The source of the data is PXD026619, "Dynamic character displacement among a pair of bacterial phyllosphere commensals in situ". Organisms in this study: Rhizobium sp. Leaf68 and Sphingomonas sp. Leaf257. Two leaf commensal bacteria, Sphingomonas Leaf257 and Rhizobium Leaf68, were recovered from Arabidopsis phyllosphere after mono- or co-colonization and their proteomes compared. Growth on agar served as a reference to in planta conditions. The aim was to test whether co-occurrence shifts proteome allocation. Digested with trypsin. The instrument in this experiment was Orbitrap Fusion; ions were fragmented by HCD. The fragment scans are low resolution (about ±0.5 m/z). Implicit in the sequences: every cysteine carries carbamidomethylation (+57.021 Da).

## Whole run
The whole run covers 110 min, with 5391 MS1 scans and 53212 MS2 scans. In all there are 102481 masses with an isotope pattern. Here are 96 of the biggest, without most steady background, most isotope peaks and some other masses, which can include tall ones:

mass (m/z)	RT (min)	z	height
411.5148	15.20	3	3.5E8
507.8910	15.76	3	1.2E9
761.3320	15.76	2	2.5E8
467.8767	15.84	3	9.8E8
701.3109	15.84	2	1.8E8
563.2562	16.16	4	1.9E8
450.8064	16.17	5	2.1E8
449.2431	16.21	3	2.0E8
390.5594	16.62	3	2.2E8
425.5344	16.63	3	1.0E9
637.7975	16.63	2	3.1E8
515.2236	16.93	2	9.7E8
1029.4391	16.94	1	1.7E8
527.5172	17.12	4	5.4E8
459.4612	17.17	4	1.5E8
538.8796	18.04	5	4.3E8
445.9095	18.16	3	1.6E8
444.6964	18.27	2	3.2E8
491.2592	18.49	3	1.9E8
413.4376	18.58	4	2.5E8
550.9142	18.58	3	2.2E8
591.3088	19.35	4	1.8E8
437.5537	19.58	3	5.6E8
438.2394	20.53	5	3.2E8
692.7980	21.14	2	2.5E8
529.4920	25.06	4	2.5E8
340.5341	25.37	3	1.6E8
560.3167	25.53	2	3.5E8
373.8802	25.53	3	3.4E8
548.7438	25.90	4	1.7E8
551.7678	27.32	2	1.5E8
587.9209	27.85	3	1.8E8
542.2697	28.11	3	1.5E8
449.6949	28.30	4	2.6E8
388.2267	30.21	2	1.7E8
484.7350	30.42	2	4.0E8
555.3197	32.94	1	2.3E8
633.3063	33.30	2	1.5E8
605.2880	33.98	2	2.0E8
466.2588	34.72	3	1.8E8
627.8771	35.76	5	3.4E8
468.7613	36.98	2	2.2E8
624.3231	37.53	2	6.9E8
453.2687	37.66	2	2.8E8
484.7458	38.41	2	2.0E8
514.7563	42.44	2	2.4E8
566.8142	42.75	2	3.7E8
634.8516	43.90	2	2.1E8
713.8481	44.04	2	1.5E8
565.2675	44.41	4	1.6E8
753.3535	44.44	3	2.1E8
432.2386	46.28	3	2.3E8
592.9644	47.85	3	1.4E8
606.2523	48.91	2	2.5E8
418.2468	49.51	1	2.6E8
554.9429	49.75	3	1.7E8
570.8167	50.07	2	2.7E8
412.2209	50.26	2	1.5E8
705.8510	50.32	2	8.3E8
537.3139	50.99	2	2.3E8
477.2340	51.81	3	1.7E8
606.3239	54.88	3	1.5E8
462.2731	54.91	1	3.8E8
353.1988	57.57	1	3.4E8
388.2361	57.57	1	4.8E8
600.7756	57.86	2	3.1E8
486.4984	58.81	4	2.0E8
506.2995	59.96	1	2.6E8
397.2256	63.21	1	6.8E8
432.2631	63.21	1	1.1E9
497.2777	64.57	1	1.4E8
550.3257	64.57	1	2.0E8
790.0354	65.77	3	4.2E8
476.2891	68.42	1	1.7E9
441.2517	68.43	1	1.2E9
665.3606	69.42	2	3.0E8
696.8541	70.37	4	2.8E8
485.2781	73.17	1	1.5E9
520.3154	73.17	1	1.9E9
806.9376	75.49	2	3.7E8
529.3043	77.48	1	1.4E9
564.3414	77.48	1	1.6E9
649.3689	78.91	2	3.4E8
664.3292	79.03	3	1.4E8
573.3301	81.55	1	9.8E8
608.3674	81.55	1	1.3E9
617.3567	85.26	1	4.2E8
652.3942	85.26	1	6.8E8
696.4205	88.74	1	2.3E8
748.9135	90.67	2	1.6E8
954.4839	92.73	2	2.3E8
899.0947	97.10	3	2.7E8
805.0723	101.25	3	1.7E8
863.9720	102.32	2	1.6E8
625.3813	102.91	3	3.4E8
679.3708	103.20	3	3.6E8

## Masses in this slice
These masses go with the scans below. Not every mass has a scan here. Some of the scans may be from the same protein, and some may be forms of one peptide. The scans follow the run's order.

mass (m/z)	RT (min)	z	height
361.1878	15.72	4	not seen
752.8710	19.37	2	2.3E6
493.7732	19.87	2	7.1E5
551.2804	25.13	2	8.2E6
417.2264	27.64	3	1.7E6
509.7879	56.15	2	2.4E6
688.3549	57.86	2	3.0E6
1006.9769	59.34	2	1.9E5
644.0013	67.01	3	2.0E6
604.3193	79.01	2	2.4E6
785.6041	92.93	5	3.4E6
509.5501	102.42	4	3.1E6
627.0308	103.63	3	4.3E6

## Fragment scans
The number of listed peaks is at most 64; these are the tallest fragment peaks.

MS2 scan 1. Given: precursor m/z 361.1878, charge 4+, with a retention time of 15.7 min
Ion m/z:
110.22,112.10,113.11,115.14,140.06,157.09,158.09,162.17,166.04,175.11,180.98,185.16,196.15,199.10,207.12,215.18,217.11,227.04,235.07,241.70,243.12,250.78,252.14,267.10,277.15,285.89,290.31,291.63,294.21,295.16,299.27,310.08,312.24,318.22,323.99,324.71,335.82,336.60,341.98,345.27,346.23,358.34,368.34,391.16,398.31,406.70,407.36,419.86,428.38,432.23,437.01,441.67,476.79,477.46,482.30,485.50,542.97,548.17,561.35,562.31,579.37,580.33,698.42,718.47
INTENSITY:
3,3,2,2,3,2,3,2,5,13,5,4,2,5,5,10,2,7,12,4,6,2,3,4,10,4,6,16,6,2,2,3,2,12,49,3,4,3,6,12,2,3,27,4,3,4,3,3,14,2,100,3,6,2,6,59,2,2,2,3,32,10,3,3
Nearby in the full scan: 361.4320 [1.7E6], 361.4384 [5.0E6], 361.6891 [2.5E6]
What it could be:
* IEDDPHRPHGLR: 0.99
Source protein: Metallopeptidase TldD-related protein (N4G62_16195, A0ABU5LV29, Sphingomonas sanguinis)
Peak annotations: 157.09: y1-H2O, 175.11: y1, 215.18: a2, 243.12: b2, 291.63: y7+++, 323.99: y8+++, 345.27: y3, 368.34: y6++, 428.38: y7-NH3++, 432.23: b7++, 437.01: y7++, 482.30: y4, 485.50: y8++, 561.35: y5-H2O, 579.37: y5, 580.33: y5 isotope

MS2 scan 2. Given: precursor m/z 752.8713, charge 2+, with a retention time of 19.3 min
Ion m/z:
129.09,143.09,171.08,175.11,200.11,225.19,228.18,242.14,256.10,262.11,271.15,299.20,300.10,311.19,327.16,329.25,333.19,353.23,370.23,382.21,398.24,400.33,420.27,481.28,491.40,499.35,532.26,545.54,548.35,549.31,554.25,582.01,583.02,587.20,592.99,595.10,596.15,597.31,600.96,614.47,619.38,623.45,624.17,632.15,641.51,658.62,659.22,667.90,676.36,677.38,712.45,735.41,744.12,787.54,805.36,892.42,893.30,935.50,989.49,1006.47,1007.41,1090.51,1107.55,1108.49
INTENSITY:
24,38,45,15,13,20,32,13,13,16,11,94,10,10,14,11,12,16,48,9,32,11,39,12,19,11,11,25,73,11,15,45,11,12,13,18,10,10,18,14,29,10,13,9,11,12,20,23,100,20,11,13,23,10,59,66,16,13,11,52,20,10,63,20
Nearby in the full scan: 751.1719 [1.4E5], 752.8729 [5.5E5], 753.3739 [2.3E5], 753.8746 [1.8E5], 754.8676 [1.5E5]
What it could be:
* AVAGVTNSEGAGASASR: 0.99
Source protein: Metallopeptidase TldD-related protein (N4G62_16195, A0ABU5LV29, Sphingomonas sanguinis)
Peak annotations: 143.09: a2, 171.08: b2, 175.11: y1, 242.14: b3, 262.11: y2, 271.15: a4, 299.20: b4, 333.19: y3, 370.23: a5, 398.24: b5, 420.27: y4, 481.28: b6-H2O, 491.40: y5, 499.35: b6, 548.35: y6, 549.31: y6 isotope, 554.25: y12++, 619.38: y7, 667.90: y15++, 676.36: y8, 677.38: y8 isotope, 744.12: precursor-H2O++, 805.36: y9, 892.42: y10, 893.30: y10 isotope, 989.49: y11-NH3, 1006.47: y11, 1007.41: y11 isotope, 1090.51: y12-NH3, 1107.55: y12, 1108.49: y12 isotope

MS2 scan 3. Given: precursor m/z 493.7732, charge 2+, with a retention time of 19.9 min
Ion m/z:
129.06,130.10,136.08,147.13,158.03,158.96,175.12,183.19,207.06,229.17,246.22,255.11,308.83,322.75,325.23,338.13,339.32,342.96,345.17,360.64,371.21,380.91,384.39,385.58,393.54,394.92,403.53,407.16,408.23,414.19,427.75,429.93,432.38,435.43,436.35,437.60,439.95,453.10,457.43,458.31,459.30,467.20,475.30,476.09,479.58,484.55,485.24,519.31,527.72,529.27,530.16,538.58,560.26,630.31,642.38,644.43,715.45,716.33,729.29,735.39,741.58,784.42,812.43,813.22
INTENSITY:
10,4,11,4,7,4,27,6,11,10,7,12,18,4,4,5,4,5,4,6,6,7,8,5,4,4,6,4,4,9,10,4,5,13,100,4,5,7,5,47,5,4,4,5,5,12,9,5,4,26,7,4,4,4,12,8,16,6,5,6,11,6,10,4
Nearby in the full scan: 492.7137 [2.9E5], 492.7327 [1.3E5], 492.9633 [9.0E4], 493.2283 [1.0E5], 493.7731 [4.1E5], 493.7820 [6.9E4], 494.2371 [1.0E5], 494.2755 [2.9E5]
What it could be:
* DRAADIVAR: 0.99
Source protein: Metallopeptidase TldD-related protein (N4G62_16195, A0ABU5LV29, Sphingomonas sanguinis)
Peak annotations: 175.12: y1, 229.17: y2-NH3, 246.22: y2, 255.11: b2-NH3, 322.75: y6++, 325.23: b3-H2O, 345.17: y3, 414.19: b4, 436.35: y8++, 458.31: y4, 459.30: y4 isotope, 529.27: b5, 530.16: b5 isotope, 642.38: b6, 644.43: y6, 715.45: y7, 716.33: y7 isotope, 784.42: a8, 812.43: b8

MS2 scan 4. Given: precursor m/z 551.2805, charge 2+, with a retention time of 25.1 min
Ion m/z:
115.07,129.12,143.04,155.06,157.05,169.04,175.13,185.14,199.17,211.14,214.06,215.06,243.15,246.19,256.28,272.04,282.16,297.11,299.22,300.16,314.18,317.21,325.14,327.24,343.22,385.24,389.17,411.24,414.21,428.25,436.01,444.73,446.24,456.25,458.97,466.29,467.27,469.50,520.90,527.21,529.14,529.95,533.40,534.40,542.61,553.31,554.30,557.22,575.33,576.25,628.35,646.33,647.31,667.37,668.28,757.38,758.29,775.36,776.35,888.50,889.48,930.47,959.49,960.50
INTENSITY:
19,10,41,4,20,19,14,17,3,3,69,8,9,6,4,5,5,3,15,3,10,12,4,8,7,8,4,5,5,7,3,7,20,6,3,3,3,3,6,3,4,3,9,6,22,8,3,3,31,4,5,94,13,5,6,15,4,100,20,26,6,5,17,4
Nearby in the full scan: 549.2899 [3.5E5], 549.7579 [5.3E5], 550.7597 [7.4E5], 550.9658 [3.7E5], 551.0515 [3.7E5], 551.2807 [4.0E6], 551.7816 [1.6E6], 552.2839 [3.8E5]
What it could be:
* AAALEAEEAAR: 0.99
Source protein: Metallopeptidase TldD-related protein (N4G62_16195, A0ABU5LV29, Sphingomonas sanguinis)
Peak annotations: 115.07: a2, 143.04: b2, 157.05: y1-H2O, 175.13: y1, 214.06: b3, 246.19: y2, 299.22: a4 or y3-H2O, 317.21: y3, 327.24: b4, 444.73: y8++, 446.24: y4, 456.25: b5, 527.21: b6, 542.61: precursor-H2O++, 557.22: y5-H2O, 575.33: y5, 576.25: y5 isotope, 646.33: y6, 647.31: y6 isotope, 757.38: y7-H2O or a8, 775.36: y7, 776.35: y7 isotope, 888.50: y8, 889.48: y8 isotope, 959.49: y9, 960.50: y9 isotope

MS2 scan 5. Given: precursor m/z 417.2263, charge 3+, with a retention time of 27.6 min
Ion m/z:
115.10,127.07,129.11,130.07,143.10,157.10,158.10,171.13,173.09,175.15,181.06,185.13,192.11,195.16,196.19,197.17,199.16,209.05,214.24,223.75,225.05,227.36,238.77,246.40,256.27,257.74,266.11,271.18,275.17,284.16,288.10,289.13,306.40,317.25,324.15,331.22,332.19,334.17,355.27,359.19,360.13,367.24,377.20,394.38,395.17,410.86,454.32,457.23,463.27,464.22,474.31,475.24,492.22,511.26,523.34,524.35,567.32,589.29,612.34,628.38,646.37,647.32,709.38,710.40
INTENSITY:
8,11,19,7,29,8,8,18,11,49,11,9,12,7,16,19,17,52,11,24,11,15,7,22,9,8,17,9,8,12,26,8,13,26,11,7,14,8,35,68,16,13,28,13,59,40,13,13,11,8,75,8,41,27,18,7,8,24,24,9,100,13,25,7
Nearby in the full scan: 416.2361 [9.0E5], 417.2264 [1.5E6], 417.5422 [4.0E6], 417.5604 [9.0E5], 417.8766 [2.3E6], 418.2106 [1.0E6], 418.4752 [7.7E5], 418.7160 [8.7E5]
What it could be:
* QLGLEPTGHAAR: 0.99
Source protein: Metallopeptidase TldD-related protein (N4G62_16195, A0ABU5LV29, Sphingomonas sanguinis)
Peak annotations: 157.10: y1-H2O, 158.10: y1-NH3, 175.15: y1, 256.27: y5++, 317.25: y3, 355.27: y7++, 454.32: y4, 511.26: y5, 523.34: b5-H2O, 612.34: y6, 709.38: y7, 710.40: y7 isotope

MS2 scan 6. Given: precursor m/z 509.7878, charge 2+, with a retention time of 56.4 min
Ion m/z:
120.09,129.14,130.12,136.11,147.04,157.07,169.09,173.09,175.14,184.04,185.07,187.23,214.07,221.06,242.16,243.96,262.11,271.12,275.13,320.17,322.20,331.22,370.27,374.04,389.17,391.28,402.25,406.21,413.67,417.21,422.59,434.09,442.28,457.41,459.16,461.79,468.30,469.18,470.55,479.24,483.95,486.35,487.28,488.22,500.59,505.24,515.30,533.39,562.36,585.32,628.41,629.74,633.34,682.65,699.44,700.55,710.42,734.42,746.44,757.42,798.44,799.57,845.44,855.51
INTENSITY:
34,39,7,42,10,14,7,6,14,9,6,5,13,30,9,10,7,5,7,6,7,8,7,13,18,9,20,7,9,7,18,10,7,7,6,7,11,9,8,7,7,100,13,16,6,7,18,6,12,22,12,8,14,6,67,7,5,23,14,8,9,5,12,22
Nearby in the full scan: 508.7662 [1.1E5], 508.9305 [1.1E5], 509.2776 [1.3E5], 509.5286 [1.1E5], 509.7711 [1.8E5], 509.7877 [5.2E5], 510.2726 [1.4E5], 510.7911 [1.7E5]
What it could be:
* YGVNVPTLR: 0.99
Source protein: Metallopeptidase TldD-related protein (N4G62_16195, A0ABU5LV29, Sphingomonas sanguinis)
Peak annotations: 157.07: y1-H2O, 175.14: y1, 221.06: b2, 271.12: y2-NH3, 320.17: b3, 389.17: y3, 406.21: a4, 417.21: b4-NH3, 434.09: b4, 468.30: y4-H2O, 486.35: y4, 487.28: y4 isotope, 505.24: a5, 515.30: b5-H2O, 533.39: b5, 585.32: y5, 699.44: y6, 700.55: y6 isotope, 798.44: y7, 799.57: y7 isotope, 855.51: y8

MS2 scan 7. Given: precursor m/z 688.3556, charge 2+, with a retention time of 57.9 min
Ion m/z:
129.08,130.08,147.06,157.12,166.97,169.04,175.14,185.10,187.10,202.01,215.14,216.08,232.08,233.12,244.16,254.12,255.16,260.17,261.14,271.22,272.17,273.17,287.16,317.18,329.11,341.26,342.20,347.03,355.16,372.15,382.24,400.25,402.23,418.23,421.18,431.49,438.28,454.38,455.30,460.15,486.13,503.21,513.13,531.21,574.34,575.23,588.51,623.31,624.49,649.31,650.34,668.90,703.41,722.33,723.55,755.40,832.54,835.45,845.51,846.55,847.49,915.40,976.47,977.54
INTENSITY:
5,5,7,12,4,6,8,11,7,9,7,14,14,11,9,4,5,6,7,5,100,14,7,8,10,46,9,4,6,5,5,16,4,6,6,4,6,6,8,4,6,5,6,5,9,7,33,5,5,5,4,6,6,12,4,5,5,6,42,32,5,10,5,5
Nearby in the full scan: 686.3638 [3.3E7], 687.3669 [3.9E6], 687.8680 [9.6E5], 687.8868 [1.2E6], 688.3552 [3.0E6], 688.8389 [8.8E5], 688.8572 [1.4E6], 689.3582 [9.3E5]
What it could be:
* LASGAMPVVYDPR: 0.99
Source protein: Metallopeptidase TldD-related protein (N4G62_16195, A0ABU5LV29, Sphingomonas sanguinis)
Peak annotations: 157.12: a2 or y1-H2O, 175.14: y1, 185.10: b2, 244.16: a3, 272.17: y2 or b3, 329.11: b4, 372.15: a5, 382.24: b5-H2O, 400.25: b5, 531.21: b6, 649.31: y5, 845.51: y7, 976.47: y8

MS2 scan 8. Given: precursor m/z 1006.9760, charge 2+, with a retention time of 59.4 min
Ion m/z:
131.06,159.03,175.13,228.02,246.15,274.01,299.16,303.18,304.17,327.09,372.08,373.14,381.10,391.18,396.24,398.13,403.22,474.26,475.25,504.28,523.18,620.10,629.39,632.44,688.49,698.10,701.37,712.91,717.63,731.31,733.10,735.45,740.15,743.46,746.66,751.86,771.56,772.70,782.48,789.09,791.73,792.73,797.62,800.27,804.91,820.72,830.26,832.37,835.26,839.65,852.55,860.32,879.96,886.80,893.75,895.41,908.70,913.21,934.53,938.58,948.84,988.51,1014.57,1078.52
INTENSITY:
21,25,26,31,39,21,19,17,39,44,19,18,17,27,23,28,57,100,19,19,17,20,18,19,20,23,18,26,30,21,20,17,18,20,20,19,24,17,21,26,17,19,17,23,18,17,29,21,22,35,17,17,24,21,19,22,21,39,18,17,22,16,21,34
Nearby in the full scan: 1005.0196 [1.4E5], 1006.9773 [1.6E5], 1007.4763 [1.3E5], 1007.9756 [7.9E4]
What it could be:
* SASVSTSDLSSDAM[Oxidation]ALAVER: 0.99
Source protein: a variant or close relative of Metallopeptidase TldD-related protein (N4G62_16195, A0ABU5LV29, Sphingomonas sanguinis)
Peak annotations: 131.06: a2, 159.03: b2, 175.13: y1, 228.02: b3-H2O, 246.15: b3, 304.17: y2, 327.09: b4-H2O, 403.22: y3, 474.26: y4, 475.25: y4 isotope, 735.45: b8, 1078.52: y10

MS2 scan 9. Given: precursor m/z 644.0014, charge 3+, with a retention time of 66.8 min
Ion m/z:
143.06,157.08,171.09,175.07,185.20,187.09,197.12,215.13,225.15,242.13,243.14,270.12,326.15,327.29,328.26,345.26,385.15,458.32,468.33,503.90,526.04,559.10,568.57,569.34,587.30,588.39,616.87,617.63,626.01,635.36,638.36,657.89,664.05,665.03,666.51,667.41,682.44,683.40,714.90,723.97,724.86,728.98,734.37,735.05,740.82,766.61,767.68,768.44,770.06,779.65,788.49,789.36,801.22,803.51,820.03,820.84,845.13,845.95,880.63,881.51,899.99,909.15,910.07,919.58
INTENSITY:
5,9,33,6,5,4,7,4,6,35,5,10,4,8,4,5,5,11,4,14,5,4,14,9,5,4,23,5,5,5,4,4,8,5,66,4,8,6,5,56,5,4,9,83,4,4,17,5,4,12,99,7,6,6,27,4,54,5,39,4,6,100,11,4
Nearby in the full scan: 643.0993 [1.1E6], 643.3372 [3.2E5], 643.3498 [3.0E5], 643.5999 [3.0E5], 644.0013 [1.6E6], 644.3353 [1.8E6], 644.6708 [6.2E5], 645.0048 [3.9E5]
What it could be:
* LGALEDVGRSESEELGLR: 0.99
Source protein: Metallopeptidase TldD-related protein (N4G62_16195, A0ABU5LV29, Sphingomonas sanguinis)
Peak annotations: 143.06: a2, 157.08: y1-H2O, 171.09: b2, 175.07: y1, 242.13: b3, 270.12: y2-H2O, 327.29: y3-H2O or a4, 345.26: y3, 458.32: y4, 587.30: y5, 616.87: y11++, 666.51: y12++, 723.97: y13++, 779.65: y14-H2O++, 788.49: y14++, 803.51: y7, 845.13: y15++, 880.63: y16++, 909.15: y17++

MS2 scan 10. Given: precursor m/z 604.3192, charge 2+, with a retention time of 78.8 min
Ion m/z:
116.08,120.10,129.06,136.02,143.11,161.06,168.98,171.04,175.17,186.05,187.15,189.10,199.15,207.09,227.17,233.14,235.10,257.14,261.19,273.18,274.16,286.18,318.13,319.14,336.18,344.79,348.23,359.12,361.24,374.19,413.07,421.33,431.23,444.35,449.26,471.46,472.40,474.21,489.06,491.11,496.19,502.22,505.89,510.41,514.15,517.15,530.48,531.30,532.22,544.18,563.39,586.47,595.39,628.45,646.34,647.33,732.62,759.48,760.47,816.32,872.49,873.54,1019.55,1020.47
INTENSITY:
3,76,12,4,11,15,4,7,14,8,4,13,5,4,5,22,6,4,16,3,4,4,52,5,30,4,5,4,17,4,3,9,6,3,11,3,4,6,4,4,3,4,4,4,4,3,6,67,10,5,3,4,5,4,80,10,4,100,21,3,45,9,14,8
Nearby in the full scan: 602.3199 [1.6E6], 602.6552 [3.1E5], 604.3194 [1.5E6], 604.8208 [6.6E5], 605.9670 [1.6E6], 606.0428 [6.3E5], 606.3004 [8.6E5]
What it could be:
* TSFLLDGLGER: 0.99
Source protein: Metallopeptidase TldD-related protein (N4G62_16195, A0ABU5LV29, Sphingomonas sanguinis)
Peak annotations: 120.10: Imm-F, 161.06: a2, 171.04: b2-H2O, 175.17: y1, 189.10: b2, 286.18: y2-H2O, 318.13: b3-H2O, 336.18: b3, 361.24: y3, 421.33: a4, 431.23: b4-H2O, 449.26: b4, 474.21: y4, 510.41: y9++, 531.30: y5, 532.22: y5 isotope, 595.39: precursor-H2O++, 646.34: y6, 647.33: y6 isotope, 759.48: y7, 760.47: y7 isotope, 872.49: y8, 873.54: y8 isotope, 1019.55: y9, 1020.47: y9 isotope

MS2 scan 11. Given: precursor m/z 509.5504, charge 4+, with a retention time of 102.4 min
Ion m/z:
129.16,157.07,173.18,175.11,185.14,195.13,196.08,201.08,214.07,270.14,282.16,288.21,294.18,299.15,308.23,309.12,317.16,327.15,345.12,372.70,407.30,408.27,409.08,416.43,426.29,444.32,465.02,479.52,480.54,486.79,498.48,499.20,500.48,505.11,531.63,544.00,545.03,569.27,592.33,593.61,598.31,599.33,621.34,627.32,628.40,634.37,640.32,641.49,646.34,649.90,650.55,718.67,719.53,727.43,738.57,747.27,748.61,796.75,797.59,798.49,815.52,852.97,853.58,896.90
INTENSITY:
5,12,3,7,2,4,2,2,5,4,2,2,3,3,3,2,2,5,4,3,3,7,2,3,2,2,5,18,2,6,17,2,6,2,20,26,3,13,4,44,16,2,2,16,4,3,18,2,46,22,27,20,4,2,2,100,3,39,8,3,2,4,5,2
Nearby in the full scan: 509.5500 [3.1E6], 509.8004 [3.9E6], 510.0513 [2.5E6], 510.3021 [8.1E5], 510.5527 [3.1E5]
What it could be:
* VGSSLVGHLVSAIAGAAITRR: 0.99
Source protein: Metallopeptidase TldD-related protein (N4G62_16195, A0ABU5LV29, Sphingomonas sanguinis)
Peak annotations: 129.16: a2, 157.07: b2, 175.11: y1, 444.32: b5, 479.52: y14+++, 498.48: y15+++, 500.48: y10++, 531.63: y16+++, 544.00: y11++, 569.27: y17+++, 593.61: y12++, 598.31: y18+++ or y5-H2O, 627.32: y19+++, 646.34: b14++ or y20+++, 649.90: y13++, 718.67: y14++, 727.43: y7-NH3, 747.27: y15++, 796.75: y16++, 815.52: y8

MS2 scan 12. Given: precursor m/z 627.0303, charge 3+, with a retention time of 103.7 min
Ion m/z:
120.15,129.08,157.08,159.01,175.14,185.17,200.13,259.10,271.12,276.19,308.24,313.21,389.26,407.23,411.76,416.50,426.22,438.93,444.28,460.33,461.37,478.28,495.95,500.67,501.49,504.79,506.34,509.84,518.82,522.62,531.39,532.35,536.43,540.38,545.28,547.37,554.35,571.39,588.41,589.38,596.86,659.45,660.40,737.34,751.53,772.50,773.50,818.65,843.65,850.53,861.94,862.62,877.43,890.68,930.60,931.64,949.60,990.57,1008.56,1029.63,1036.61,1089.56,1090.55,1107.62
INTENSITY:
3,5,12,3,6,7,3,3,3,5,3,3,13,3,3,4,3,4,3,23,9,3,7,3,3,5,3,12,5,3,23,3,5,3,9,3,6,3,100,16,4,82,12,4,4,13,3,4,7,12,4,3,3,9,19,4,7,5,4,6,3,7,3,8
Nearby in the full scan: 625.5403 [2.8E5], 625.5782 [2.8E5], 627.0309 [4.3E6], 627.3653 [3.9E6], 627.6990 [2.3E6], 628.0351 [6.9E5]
Compared with scan 11, the neutral mass is about 156.10 Da lighter. The peaks in common include scan 11's b5 and y1. Shifted by that mass: that scan's y8 to 659.45 (y7 here).
What it could be:
* VGSSLVGHLVSAIAGAAITR: 0.99
Source protein: Metallopeptidase TldD-related protein (N4G62_16195, A0ABU5LV29, Sphingomonas sanguinis)
Peak annotations: 129.08: a2, 157.08: b2 or y1-H2O, 175.14: y1, 276.19: y2, 313.21: b4-H2O, 389.26: y3, 444.28: b5, 460.33: y4, 461.37: y4 isotope, 509.84: b11-H2O++, 518.82: b11++, 531.39: y5, 532.35: y5 isotope, 545.28: b12-H2O++, 554.35: b12++, 571.39: y6-NH3, 588.41: y6, 589.38: y6 isotope, 659.45: y7, 660.40: y7 isotope, 737.34: b8, 772.50: y8, 773.50: y8 isotope, 818.65: y17++, 843.65: y9, 850.53: b9, 890.68: y19++, 930.60: y10, 949.60: b10, 1029.63: y11, 1036.61: b11, 1107.62: b12

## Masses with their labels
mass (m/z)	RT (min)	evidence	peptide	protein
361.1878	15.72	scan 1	IEDDPHRPHGLR	Metallopeptidase TldD-related protein (A0ABU5LV29)
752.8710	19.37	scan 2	AVAGVTNSEGAGASASR	Metallopeptidase TldD-related protein (A0ABU5LV29)
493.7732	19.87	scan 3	DRAADIVAR	Metallopeptidase TldD-related protein (A0ABU5LV29)
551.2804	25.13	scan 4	AAALEAEEAAR	Metallopeptidase TldD-related protein (A0ABU5LV29)
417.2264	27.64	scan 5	QLGLEPTGHAAR	Metallopeptidase TldD-related protein (A0ABU5LV29)
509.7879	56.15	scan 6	YGVNVPTLR	Metallopeptidase TldD-related protein (A0ABU5LV29)
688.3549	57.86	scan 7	LASGAMPVVYDPR	Metallopeptidase TldD-related protein (A0ABU5LV29)
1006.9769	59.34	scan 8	SASVSTSDLSSDAM[Oxidation]ALAVER	a variant or close relative of Metallopeptidase TldD-related protein (A0ABU5LV29)
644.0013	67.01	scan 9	LGALEDVGRSESEELGLR	Metallopeptidase TldD-related protein (A0ABU5LV29)
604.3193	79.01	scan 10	TSFLLDGLGER	Metallopeptidase TldD-related protein (A0ABU5LV29)
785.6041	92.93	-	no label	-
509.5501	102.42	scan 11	VGSSLVGHLVSAIAGAAITRR	Metallopeptidase TldD-related protein (A0ABU5LV29)
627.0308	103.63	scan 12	VGSSLVGHLVSAIAGAAITR	Metallopeptidase TldD-related protein (A0ABU5LV29)

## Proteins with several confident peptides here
- Scans 1, 2, 3, 4, 5, 6, 7, 8, 9, 10, 11 and 12: 12 peptides of Metallopeptidase TldD-related protein (N4G62_16195, A0ABU5LV29, Sphingomonas sanguinis) or of its close relatives.